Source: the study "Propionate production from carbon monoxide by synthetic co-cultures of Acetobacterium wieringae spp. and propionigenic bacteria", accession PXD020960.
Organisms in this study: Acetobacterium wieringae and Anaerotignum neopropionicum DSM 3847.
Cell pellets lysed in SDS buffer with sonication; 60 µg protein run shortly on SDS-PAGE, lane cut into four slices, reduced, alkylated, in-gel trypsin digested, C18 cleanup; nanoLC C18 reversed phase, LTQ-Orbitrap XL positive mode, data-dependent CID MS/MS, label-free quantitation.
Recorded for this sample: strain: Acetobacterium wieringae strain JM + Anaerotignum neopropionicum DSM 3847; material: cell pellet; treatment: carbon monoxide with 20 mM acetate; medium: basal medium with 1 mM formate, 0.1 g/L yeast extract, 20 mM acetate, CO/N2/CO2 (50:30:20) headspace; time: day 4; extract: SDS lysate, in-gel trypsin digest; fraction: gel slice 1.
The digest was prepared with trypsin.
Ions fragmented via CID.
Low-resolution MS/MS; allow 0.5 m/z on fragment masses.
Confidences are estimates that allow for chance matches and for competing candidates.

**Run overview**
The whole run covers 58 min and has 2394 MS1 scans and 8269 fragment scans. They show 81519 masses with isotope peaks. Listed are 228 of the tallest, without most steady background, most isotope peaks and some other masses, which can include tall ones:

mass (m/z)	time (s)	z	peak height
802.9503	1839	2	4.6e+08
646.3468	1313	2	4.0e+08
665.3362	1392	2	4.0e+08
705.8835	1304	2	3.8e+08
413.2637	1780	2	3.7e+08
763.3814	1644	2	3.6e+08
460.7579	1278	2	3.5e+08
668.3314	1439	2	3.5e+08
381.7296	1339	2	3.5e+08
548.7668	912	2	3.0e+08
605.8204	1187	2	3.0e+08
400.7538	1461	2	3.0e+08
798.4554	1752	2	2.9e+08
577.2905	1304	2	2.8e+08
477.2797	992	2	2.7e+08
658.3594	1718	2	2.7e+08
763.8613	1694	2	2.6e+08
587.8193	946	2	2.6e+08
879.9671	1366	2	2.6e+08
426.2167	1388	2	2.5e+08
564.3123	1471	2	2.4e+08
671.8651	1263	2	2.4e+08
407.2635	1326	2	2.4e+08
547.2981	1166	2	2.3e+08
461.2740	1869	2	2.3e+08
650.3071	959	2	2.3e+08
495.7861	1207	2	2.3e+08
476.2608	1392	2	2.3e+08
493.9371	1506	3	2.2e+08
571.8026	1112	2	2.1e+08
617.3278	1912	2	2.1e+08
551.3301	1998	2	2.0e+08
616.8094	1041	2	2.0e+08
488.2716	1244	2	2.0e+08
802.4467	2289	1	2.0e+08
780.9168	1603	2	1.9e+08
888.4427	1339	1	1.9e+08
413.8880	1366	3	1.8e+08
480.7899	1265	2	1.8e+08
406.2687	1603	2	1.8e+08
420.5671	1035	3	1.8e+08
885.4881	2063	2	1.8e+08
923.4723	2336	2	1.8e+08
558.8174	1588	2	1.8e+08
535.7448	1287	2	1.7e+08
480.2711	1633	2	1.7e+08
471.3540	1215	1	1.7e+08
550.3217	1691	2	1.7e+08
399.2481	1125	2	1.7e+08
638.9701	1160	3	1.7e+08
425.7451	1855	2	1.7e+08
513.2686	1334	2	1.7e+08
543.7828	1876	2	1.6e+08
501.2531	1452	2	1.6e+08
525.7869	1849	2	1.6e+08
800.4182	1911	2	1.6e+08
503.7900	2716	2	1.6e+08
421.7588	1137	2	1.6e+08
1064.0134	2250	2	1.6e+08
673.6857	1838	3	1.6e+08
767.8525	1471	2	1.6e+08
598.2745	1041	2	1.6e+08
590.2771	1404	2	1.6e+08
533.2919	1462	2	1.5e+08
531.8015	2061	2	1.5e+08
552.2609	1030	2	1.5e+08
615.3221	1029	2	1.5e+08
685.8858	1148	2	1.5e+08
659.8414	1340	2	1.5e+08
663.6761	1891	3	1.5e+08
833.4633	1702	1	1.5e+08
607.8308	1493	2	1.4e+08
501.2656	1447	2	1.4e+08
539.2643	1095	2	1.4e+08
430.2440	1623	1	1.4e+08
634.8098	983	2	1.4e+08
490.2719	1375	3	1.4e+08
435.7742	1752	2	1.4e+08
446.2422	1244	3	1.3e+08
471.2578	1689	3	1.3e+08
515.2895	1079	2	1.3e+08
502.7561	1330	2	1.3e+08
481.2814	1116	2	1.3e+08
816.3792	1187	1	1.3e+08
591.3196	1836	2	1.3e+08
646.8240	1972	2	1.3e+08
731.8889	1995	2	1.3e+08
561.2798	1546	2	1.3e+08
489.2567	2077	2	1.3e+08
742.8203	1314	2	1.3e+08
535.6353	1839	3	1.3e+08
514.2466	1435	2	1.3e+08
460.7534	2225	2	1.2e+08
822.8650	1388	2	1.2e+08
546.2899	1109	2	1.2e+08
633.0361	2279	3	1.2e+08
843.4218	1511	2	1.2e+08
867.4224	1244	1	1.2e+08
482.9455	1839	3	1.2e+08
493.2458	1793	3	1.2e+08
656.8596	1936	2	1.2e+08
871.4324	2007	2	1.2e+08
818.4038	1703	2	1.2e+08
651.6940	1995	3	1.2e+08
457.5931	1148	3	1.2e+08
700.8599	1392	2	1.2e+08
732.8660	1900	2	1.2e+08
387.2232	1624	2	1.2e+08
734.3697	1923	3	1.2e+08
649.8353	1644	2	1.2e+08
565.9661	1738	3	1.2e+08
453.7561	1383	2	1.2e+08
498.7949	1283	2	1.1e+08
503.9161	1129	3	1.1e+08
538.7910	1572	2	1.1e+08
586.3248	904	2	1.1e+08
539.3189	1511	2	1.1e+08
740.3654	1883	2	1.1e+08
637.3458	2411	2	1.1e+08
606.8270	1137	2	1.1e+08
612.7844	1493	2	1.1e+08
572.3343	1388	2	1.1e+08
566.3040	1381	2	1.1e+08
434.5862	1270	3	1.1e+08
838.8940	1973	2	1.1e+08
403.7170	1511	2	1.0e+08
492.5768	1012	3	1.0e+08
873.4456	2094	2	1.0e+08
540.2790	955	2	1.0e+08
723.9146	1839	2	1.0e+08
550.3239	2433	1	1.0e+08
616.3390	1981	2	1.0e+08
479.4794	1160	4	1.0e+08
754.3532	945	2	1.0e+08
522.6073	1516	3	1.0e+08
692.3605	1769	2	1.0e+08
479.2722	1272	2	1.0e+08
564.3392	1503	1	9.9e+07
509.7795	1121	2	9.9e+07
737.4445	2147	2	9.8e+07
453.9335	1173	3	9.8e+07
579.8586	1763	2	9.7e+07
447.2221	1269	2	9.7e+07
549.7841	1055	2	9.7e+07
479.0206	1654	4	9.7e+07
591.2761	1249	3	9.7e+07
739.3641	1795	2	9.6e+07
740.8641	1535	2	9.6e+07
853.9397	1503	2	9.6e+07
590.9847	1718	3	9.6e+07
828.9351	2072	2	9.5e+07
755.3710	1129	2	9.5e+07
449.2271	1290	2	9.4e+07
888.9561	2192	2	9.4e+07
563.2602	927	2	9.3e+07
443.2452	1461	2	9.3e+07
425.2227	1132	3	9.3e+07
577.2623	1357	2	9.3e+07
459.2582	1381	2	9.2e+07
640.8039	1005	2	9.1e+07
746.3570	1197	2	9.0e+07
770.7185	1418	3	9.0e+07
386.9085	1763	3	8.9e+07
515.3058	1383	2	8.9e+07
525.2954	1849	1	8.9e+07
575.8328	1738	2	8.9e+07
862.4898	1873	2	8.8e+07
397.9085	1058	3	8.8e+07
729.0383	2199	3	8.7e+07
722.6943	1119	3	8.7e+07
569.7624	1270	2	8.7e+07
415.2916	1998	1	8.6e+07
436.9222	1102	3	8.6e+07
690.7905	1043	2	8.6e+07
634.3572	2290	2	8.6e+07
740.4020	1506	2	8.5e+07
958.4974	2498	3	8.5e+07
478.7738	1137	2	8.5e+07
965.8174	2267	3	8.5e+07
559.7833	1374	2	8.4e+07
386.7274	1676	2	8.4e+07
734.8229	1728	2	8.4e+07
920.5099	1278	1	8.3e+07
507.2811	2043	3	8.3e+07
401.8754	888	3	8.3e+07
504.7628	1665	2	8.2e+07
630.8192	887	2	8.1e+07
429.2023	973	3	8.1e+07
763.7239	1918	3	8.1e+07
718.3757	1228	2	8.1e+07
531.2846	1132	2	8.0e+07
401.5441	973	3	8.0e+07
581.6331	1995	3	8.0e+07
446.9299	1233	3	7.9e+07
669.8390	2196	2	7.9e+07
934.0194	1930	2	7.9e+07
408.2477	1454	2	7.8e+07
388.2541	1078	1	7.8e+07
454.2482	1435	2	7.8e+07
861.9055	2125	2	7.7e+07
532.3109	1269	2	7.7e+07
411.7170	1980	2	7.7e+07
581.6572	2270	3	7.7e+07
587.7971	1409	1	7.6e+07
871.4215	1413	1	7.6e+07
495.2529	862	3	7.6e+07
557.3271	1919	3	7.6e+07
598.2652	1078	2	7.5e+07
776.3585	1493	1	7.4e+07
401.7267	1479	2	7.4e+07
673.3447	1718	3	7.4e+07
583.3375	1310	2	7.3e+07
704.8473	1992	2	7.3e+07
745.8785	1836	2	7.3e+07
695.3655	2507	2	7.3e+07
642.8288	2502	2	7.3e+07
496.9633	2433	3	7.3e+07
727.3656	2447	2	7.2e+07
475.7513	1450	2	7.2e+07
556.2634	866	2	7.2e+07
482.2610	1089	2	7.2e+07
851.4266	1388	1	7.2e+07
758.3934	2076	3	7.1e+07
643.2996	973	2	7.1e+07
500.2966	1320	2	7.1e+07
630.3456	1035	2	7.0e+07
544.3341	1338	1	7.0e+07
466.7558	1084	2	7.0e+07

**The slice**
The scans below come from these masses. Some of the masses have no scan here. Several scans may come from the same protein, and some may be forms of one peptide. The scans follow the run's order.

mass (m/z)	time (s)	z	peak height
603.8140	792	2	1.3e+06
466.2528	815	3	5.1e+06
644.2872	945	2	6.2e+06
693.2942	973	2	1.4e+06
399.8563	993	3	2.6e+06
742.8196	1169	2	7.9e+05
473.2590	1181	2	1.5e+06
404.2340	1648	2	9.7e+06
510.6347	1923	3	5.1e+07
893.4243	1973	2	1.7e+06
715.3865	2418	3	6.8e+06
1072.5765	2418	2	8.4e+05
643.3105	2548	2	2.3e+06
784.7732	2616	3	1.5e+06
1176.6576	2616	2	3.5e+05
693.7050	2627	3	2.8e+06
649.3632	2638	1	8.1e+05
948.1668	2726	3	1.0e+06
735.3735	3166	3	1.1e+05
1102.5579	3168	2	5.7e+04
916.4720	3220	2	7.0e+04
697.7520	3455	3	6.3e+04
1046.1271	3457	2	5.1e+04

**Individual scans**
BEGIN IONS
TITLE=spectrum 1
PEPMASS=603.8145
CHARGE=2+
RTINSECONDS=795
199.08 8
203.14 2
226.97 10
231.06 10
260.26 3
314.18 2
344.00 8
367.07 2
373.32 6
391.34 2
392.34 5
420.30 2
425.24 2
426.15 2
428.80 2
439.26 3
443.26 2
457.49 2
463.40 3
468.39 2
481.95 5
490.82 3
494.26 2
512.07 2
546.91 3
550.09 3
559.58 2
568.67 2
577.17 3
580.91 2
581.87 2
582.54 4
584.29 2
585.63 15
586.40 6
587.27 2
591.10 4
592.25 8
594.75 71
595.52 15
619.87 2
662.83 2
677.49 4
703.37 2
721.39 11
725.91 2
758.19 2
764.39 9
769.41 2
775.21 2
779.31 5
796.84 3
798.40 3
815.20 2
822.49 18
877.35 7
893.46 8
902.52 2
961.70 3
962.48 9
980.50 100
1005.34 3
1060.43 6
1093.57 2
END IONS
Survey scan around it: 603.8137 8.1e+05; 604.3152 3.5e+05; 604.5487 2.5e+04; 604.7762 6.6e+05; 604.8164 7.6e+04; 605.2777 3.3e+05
Candidate sequences:
* IISATEEASGTK - confident, 99%
Peaks accounted for:
392.34,y4
463.40,y5
592.25,y6
721.39,y7
822.49,y8
893.46,y9
980.50,y10
490.82,y10^2
1093.57,y11
226.97,b2
902.52,b9
1060.43,b11
231.06,y2-17
703.37,y7-18
962.48,y10-18
199.08,a2
594.75,precursor-18^2

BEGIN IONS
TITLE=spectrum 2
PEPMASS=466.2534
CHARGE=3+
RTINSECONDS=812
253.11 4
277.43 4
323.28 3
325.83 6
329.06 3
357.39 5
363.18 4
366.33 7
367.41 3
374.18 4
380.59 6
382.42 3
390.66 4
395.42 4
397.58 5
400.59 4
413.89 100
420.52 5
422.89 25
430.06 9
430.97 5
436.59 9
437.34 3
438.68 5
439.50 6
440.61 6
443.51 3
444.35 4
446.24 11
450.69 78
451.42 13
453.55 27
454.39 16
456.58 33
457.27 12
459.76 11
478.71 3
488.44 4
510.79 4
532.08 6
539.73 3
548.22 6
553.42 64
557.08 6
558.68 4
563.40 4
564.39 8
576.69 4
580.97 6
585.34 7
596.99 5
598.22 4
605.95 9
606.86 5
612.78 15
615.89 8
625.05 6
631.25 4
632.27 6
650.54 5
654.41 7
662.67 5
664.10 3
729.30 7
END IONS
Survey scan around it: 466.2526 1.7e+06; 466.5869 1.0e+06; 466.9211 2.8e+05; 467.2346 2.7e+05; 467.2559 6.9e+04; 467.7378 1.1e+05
Candidate sequences:
* LRPGEPPTVESSK - probable, 95%
Peaks accounted for:
422.89,y8^2
553.42,b5
413.89,y8-18^2

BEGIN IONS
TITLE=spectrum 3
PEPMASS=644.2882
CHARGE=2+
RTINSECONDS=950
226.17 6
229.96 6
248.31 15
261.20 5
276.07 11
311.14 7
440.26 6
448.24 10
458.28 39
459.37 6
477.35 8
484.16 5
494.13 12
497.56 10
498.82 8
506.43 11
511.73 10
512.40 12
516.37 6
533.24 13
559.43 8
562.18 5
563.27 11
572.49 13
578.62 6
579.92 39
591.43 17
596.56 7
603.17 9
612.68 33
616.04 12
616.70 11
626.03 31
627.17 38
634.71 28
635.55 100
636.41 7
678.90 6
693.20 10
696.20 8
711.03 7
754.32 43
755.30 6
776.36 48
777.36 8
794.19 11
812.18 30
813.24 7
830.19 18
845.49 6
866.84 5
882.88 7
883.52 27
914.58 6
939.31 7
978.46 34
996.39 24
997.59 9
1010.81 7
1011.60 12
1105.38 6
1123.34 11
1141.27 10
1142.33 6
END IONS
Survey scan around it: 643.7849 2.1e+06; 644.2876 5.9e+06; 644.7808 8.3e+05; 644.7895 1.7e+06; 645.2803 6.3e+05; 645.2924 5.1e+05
Candidate sequences:
* SGM[+15.9949]GYC[+57.0215]GTPTIK - confident, 99%
Peaks accounted for:
458.28,y4
559.43,y5
776.36,y7
939.31,y8
996.39,y9
498.82,y9^2
572.49,y10^2
830.19,b8
1141.27,b11
440.26,y4-18
563.27,y10-18^2
494.13,b5-18
812.18,b8-18
1123.34,b11-18
484.16,a5
635.55,precursor-18^2
459.37,y4+i
777.36,y7+i
813.24,b8-18+i
1142.33,b11+i

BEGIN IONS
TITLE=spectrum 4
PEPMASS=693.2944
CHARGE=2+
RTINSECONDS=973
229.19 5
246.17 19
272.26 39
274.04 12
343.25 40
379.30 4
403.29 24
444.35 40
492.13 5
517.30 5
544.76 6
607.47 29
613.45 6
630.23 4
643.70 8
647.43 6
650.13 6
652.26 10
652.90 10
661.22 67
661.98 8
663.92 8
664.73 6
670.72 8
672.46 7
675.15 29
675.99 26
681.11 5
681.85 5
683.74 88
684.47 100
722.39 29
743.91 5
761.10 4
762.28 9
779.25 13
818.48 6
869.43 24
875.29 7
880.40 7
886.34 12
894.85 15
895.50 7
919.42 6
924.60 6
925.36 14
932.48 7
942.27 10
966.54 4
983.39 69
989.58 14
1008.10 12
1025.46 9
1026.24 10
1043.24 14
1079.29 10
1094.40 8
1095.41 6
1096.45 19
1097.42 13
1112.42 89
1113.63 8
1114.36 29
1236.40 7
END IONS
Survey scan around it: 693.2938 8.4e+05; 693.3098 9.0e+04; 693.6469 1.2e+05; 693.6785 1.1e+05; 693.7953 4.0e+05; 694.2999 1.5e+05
Candidate sequences:
* C[+57.0215]LENM[+15.9949]DYTAPR - confident, 99%
Peaks accounted for:
272.26,y2
343.25,y3
444.35,y4
607.47,y5
722.39,y6
869.43,y7
983.39,y8
1112.42,y9
613.45,y10^2
274.04,b2
403.29,b3
517.30,b4
779.25,b6
942.27,b7
1043.24,b8
1114.36,b9
966.54,y8-17
1094.40,y9-18
647.43,b5-17
762.28,b6-17
925.36,b7-17
1025.46,b8-18
1096.45,b9-18
246.17,a2
684.47,precursor-18^2

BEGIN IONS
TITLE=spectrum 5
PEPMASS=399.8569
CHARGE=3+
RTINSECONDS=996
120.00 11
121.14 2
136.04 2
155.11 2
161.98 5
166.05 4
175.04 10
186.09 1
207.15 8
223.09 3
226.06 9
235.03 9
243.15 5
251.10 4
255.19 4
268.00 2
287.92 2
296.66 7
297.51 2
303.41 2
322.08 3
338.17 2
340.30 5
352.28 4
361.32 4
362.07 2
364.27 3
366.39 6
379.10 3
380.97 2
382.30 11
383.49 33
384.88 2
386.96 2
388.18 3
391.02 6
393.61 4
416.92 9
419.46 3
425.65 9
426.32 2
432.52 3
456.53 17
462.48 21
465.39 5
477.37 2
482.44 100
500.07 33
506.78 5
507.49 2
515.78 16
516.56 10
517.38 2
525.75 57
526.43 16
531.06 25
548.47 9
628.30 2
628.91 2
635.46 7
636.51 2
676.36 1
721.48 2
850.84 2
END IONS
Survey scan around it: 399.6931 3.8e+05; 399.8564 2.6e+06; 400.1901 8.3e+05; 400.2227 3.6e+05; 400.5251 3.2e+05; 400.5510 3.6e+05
Candidate sequences:
* FSIEEC[+57.0215]KER - confident, 99%
Peaks accounted for:
175.04,y1
296.66,y4^2
721.48,y5
361.32,y5^2
425.65,y6^2
482.44,y7^2
525.75,y8^2
235.03,b2
383.49,b6^2
416.92,y6-18^2
207.15,a2
120.00,imm. F

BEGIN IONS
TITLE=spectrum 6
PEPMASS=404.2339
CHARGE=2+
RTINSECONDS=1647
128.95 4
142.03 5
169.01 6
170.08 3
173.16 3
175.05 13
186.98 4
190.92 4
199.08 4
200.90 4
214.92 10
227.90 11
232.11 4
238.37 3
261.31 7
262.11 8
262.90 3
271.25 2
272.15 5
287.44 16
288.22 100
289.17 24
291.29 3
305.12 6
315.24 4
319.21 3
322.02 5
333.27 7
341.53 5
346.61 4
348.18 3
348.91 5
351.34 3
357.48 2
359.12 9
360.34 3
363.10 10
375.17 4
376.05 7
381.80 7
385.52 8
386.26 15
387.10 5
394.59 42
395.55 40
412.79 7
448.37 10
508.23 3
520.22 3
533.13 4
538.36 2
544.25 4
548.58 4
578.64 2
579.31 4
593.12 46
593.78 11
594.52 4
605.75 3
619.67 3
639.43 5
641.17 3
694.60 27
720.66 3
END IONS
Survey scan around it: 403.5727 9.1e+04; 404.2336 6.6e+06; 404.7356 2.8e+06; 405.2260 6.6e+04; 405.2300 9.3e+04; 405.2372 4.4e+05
Candidate sequences: unknown

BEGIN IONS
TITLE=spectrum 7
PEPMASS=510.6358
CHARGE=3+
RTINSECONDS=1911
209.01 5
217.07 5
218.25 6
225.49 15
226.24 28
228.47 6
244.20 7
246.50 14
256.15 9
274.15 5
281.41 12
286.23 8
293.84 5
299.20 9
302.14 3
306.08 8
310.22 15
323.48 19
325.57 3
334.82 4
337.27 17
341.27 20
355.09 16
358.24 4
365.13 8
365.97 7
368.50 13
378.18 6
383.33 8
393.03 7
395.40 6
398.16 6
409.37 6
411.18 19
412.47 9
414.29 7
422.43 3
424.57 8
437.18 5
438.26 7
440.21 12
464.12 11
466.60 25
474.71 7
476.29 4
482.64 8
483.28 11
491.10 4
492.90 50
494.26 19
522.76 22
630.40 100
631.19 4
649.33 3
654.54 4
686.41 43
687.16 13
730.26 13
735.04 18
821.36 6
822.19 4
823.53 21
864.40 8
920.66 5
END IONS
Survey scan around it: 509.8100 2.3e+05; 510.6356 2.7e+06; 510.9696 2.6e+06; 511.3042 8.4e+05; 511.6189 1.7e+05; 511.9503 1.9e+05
Candidate sequences: unassigned

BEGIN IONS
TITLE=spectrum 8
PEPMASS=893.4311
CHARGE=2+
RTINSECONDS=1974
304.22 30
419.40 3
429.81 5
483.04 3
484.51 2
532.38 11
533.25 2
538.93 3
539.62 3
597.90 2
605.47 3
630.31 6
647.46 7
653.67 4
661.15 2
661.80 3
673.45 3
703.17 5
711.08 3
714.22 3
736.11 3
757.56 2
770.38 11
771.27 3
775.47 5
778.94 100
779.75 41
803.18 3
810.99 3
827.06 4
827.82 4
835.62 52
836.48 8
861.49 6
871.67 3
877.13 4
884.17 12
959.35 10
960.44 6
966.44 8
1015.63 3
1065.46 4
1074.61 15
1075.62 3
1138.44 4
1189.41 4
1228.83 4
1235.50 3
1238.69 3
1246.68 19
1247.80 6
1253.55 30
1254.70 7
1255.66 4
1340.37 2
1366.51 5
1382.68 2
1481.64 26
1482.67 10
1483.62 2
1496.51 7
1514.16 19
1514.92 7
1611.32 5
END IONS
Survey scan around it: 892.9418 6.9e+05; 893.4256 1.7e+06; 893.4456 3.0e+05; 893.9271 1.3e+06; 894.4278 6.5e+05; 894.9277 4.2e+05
Candidate sequences:
* DIPNVGDDALKDLDER at M+1 - probable, 90%
Peaks accounted for:
304.22,y2
419.40,y3
532.38,y4
647.46,y5
775.47,y6
959.35,y8
1074.61,y9
1246.68,y11
673.45,y12^2
778.94,y14^2
835.62,y15^2
1138.44,b11
1253.55,b12
1481.64,b14
630.31,y5-17
757.56,y6-18
1235.50,b12-18
884.17,precursor-18^2
533.25,y4+i
960.44,y8+i
1075.62,y9+i
1247.80,y11+i
1254.70,b12+i
1482.67,b14+i

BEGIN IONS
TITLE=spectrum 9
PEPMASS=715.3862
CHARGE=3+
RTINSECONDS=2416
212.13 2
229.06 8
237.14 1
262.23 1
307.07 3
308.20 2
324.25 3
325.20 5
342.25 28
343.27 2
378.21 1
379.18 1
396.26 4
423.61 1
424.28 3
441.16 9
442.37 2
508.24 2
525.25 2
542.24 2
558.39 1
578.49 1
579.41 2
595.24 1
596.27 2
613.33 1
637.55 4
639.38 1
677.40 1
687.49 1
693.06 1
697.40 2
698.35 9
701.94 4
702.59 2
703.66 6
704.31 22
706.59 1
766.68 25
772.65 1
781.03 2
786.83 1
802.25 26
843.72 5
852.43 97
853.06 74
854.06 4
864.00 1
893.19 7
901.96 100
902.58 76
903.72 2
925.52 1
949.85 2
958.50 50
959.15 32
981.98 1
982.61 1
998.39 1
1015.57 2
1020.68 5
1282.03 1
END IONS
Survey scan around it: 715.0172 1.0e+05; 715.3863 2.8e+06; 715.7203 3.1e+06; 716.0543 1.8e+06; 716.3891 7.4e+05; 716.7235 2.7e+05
Candidate sequences:
* NNLVTAEEGTTLEKAEAILK - confident, 99%
Peaks accounted for:
637.55,y12^2
701.94,y13^2
766.68,y14^2
802.25,y15^2
852.43,y16^2
901.96,y17^2
958.50,y18^2
229.06,b2
342.25,b3
441.16,b4
542.24,b5
893.19,y17-18^2
212.13,b2-17
324.25,b3-18
325.20,b3-17
424.28,b4-17
525.25,b5-17
596.27,b6-17

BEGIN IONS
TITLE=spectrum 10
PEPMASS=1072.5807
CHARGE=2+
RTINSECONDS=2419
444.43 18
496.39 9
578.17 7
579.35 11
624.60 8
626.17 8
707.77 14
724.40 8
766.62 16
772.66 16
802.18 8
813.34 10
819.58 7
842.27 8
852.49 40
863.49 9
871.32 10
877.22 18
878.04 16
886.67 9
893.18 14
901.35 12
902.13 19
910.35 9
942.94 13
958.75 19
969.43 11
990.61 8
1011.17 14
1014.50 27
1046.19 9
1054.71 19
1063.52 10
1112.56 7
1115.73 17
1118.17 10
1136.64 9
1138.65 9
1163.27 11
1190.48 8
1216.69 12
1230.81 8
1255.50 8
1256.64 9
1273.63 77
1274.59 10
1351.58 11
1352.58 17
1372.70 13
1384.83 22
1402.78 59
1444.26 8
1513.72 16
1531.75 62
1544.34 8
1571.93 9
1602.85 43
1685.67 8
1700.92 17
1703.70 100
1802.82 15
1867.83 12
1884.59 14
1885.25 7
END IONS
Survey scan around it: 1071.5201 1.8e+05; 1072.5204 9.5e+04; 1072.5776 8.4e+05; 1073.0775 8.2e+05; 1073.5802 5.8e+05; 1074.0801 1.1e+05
The same neutral mass as scan 9, at another charge and at about the same time. The peaks in common include that scan's y14^2, y15^2, y16^2, y17^2 and y18^2.
Candidate sequences:
* NNLVTAEEGTTLEKAEAILK - confident, 99%
Peaks accounted for:
444.43,y4
772.66,y7
901.35,y8
1014.50,y9
1115.73,y10
1216.69,y11
1273.63,y12
1402.78,y13
1531.75,y14
766.62,y14^2
1602.85,y15
802.18,y15^2
1703.70,y16
852.49,y16^2
1802.82,y17
902.13,y17^2
958.75,y18^2
871.32,b8
1372.70,b13
1571.93,b15
1700.92,b16
886.67,b17^2
942.94,b18^2
626.17,y6-18
1255.50,y12-18
1256.64,y12-17
1384.83,y13-18
1513.72,y14-18
1685.67,y16-18
893.18,y17-18^2
724.40,b7-18
910.35,b9-18
1112.56,b11-18
1867.83,b18-17
1063.52,precursor-18^2
1274.59,y12+i

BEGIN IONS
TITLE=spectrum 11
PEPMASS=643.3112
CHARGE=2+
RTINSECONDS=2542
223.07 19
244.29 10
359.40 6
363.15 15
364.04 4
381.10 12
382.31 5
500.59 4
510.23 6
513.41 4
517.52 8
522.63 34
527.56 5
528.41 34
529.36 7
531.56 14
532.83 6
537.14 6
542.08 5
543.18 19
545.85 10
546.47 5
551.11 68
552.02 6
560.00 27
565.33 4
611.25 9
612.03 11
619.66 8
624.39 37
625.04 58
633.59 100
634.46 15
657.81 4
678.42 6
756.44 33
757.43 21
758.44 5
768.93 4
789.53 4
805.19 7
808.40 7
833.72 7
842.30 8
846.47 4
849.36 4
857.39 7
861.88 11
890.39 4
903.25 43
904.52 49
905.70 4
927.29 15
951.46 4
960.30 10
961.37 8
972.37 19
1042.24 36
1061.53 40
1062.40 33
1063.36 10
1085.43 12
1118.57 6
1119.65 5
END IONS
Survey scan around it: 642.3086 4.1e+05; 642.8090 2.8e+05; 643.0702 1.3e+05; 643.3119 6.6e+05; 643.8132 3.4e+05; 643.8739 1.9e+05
Candidate sequences:
* SLLDGM[+15.9949]FFDPK - probable, 95%
Peaks accounted for:
244.29,y2
857.39,y7
972.37,y8
1085.43,y9
543.18,y9^2
927.29,b8
1042.24,b9

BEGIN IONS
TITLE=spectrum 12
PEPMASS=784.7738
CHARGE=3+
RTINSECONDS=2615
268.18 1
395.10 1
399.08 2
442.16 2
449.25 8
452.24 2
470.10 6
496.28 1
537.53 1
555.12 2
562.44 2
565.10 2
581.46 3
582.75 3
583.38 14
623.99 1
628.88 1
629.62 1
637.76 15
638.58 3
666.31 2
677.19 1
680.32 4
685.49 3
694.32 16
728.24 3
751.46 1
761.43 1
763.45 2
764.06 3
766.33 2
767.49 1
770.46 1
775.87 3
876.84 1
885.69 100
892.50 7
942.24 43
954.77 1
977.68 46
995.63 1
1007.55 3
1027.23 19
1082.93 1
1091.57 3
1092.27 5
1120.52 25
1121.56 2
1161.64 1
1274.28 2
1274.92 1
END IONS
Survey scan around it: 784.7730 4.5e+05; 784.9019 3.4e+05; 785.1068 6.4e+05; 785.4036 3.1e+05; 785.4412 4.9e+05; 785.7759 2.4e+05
Candidate sequences:
* GLEVALPEGTVTLDKEALAAVAGK - probable, 90%
Peaks accounted for:
885.69,y18^2
942.24,y19^2
977.68,y20^2
1027.23,y21^2
1091.57,y22^2
728.24,y22^3
399.08,b4
470.10,b5
583.38,b6
680.32,b7
763.45,y16-18^2

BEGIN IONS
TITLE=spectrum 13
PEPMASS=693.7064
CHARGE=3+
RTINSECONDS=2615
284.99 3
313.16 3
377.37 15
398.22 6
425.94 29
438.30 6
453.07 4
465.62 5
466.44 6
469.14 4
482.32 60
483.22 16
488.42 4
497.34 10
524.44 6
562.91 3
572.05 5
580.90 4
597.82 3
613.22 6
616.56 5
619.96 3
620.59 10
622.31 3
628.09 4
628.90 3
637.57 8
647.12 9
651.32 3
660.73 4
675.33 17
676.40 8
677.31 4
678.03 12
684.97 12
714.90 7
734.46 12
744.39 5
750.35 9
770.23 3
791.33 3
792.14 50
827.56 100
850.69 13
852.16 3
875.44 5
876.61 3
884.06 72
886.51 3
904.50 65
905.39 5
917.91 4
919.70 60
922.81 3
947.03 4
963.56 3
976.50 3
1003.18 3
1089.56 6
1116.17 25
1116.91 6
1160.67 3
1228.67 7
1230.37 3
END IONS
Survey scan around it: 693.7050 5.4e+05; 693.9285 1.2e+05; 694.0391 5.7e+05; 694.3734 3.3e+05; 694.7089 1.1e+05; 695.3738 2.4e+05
Candidate sequences:
* AGIALADLDYIIPHQANQR - confident, 99%
Peaks accounted for:
377.37,y6^2
963.56,y8
482.32,y8^2
620.59,y10^2
678.03,y11^2
734.46,y12^2
792.14,y13^2
827.56,y14^2
884.06,y15^2
919.70,y16^2
313.16,b4
497.34,b6
425.94,y7^2 or b5

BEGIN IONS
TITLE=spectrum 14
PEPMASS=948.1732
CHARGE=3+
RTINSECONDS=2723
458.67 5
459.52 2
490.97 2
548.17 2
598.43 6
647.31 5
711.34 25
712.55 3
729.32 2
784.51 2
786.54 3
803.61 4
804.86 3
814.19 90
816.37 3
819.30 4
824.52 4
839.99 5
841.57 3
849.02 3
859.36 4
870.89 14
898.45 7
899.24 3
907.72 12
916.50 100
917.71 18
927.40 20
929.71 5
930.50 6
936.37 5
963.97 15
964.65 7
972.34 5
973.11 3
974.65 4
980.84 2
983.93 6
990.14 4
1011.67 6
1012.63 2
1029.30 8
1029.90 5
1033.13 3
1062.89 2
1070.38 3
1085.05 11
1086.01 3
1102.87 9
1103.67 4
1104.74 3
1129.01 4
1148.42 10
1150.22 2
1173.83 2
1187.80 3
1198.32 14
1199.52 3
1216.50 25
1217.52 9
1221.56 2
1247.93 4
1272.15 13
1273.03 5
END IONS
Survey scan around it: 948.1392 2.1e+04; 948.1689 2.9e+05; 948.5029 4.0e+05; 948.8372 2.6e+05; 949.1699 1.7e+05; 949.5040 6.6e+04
Candidate sequences:
* EGITFDDVLLIPGKSEVLPGDVNTGTR - confident, 99%
Peaks accounted for:
647.31,y6
819.30,y8
916.50,y9
814.19,y16^2
870.89,y17^2
927.40,y18^2
1221.56,y23^2
1272.15,y24^2
1216.50,b11
907.72,b17^2
963.97,b18^2
859.36,b8-18
1148.42,y22^2 or b22^2
1217.52,b11+i

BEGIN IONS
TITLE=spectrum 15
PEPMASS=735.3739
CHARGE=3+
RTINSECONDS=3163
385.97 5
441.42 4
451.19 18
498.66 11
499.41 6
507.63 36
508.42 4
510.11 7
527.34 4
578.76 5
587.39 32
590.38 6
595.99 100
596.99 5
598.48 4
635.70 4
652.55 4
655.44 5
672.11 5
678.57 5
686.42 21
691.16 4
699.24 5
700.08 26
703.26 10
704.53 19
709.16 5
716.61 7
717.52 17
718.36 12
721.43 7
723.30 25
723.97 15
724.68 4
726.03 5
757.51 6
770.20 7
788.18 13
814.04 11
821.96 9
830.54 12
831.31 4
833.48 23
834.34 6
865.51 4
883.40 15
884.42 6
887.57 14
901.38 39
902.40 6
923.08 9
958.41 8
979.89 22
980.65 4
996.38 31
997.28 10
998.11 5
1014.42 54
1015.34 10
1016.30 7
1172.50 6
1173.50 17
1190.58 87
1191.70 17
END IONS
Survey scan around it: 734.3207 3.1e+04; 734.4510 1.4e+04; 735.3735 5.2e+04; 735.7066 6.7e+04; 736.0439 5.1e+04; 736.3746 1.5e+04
Candidate sequences:
* QMVSVATALIPFLENDDANR - probable, 90%
Peaks accounted for:
590.38,y5
704.53,y6
833.48,y7
1190.58,y10
595.99,y10^2
652.55,y11^2
709.16,y12^2
830.54,y15^2
717.52,b7
788.18,b8
901.38,b9
1014.42,b10
507.63,b10^2
865.51,b16^2
923.08,b17^2
1173.50,y10-17
700.08,y12-18^2
527.34,b5-18
883.40,b9-18
686.42,b13^2 or y6-18
834.34,y7+i
902.40,b9+i
1015.34,b10+i
1191.70,y10+i

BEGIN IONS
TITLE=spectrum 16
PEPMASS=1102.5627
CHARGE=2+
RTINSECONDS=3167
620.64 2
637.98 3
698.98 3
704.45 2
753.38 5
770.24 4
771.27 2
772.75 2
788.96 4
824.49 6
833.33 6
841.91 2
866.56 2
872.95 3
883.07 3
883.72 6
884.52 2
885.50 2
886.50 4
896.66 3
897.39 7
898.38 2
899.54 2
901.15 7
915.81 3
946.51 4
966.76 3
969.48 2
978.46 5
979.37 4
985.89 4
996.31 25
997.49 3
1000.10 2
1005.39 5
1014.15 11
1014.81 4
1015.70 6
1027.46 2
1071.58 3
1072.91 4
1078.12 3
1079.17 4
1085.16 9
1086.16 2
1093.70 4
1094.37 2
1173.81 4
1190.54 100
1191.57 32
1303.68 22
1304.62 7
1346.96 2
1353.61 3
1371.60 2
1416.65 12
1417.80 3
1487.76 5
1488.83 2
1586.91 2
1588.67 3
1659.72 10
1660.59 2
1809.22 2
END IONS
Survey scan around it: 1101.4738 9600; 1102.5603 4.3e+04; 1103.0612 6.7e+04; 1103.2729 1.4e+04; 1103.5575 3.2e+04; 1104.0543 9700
Candidate sequences:
* QMVSVATALIPFLENDDANR - confident, 99%
Peaks accounted for:
833.33,y7
946.51,y8
1190.54,y10
1303.68,y11
1416.65,y12
1487.76,y13
1588.67,y14
1659.72,y15
770.24,b8-18
996.31,b10-18
1353.61,b13-18
1191.57,y10+i
1304.62,y11+i
1417.80,y12+i
1488.83,y13+i
1660.59,y15+i

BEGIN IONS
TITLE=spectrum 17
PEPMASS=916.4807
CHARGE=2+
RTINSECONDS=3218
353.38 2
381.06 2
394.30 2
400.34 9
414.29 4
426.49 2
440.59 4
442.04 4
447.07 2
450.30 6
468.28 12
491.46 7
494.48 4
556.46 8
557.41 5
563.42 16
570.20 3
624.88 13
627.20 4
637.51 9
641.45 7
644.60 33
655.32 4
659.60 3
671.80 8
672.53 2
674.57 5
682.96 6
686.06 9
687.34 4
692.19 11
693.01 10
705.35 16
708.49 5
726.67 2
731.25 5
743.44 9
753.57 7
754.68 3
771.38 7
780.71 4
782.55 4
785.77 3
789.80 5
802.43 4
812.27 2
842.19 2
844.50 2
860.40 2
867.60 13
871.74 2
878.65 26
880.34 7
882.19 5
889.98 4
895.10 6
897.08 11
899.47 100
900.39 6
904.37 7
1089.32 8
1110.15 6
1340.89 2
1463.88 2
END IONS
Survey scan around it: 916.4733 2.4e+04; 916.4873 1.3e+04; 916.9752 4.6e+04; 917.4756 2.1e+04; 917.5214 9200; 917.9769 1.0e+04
Candidate sequences: no reliable match

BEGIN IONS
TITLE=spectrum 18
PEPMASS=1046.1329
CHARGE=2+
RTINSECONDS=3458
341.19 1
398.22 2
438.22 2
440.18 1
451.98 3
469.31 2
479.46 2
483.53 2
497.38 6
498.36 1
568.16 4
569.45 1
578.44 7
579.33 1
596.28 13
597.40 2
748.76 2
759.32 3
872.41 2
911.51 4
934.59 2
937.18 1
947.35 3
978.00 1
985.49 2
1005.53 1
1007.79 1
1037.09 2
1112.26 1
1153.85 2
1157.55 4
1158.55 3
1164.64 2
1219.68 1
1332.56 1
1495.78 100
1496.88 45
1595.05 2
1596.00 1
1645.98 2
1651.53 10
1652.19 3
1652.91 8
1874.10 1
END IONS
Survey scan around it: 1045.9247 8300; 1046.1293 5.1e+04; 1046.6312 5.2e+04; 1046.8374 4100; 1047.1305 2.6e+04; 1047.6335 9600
Candidate sequences:
* VVAGIGVPQITAILDVVEVAK - confident, 99%
Peaks accounted for:
759.32,y7
872.41,y8
985.49,y9
1157.55,y11
1495.78,y14
1651.53,y16
911.51,y18^2
947.35,y19^2
497.38,b6
596.28,b7
1219.68,b13
1645.98,b17
1874.10,b19
479.46,b6-18
578.44,b7-18
568.16,a7
498.36,b6+i
579.33,b7-18+i
597.40,b7+i
1158.55,y11+i
1496.88,y14+i

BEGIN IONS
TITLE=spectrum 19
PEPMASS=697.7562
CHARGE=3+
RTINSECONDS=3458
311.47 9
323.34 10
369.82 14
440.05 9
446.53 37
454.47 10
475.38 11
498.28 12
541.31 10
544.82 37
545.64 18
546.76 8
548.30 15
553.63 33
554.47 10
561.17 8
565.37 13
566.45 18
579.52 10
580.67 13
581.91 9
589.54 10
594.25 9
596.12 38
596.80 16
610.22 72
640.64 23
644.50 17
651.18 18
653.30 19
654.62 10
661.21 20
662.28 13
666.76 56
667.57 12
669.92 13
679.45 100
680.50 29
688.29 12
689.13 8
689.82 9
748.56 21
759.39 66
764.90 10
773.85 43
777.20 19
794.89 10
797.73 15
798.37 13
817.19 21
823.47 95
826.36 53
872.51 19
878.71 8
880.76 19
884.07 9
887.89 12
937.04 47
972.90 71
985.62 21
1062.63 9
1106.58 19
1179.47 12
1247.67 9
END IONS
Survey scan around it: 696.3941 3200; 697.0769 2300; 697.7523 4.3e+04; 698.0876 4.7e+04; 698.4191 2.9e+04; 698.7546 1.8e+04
Same neutral mass as scan 18, in a different charge state and at about the same time. The peaks in common include scan 18's b7, y7, y8 and y9.
Candidate sequences:
* VVAGIGVPQITAILDVVEVAK - confident, 99%
Peaks accounted for:
446.53,y4
644.50,y6
759.39,y7
872.51,y8
985.62,y9
579.52,y11^2
748.56,y14^2
798.37,y15^2
826.36,y16^2
596.12,b7
1106.58,b12
553.63,b12^2
610.22,b13^2
666.76,b14^2
773.85,b16^2
823.47,b17^2
887.89,b18^2
972.90,b20^2
544.82,b12-18^2

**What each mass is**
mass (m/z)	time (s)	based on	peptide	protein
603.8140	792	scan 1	IISATEEASGTK	Endo-1,4-beta-xylanase A (A0A136WID8)
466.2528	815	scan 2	LRPGEPPTVESSK	rpoB
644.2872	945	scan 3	SGM[+15.9949]GYC[+57.0215]GTPTIK	guaB
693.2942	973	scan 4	C[+57.0215]LENM[+15.9949]DYTAPR	Endo-1,4-beta-xylanase A (A0A136WID8)
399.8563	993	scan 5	FSIEEC[+57.0215]KER	rpoB
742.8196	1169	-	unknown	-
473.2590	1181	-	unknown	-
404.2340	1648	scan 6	unknown	-
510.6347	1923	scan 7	unknown	-
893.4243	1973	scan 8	DIPNVGDDALKDLDER at M+1	rpoB
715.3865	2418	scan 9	NNLVTAEEGTTLEKAEAILK	guaB
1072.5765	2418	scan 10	NNLVTAEEGTTLEKAEAILK	guaB
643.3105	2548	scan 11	SLLDGM[+15.9949]FFDPK	rpoB
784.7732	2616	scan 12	GLEVALPEGTVTLDKEALAAVAGK	Endo-1,4-beta-xylanase A (A0A136WID8)
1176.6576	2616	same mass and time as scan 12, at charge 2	GLEVALPEGTVTLDKEALAAVAGK	Endo-1,4-beta-xylanase A (A0A136WID8)
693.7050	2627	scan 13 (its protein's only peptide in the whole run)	AGIALADLDYIIPHQANQR	fabH (rests on one peptide)
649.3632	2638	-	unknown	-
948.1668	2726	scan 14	EGITFDDVLLIPGKSEVLPGDVNTGTR	guaB
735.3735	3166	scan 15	QMVSVATALIPFLENDDANR	rpoB
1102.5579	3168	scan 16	QMVSVATALIPFLENDDANR	rpoB
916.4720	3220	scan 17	unknown	-
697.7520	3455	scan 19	VVAGIGVPQITAILDVVEVAK	guaB
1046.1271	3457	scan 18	VVAGIGVPQITAILDVVEVAK	guaB

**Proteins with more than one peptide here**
- Scans 1, 4 and 12: 3 peptides of Endo-1,4-beta-xylanase A (xynA1_1, A0A136WID8, Anaerotignum neopropionicum). These scans cover residues 1000-1010 and 1206-1241 of its 1515 residues.
- Scans 2, 5, 8, 11, 15 and 16: 5 peptides of DNA-directed RNA polymerase subunit beta (rpoB, A0A136WDM8, Anaerotignum neopropionicum). These scans cover residues 79-87, 243-266, 645-664 and 832-847 of its 1292 residues.
- Scans 3, 9, 10, 14, 18 and 19: 4 peptides of Inosine-5'-monophosphate dehydrogenase (guaB, A0A5D0WJG9). These scans cover residues 7-33, 155-174, 307-327 and 436-447 of its 485 residues.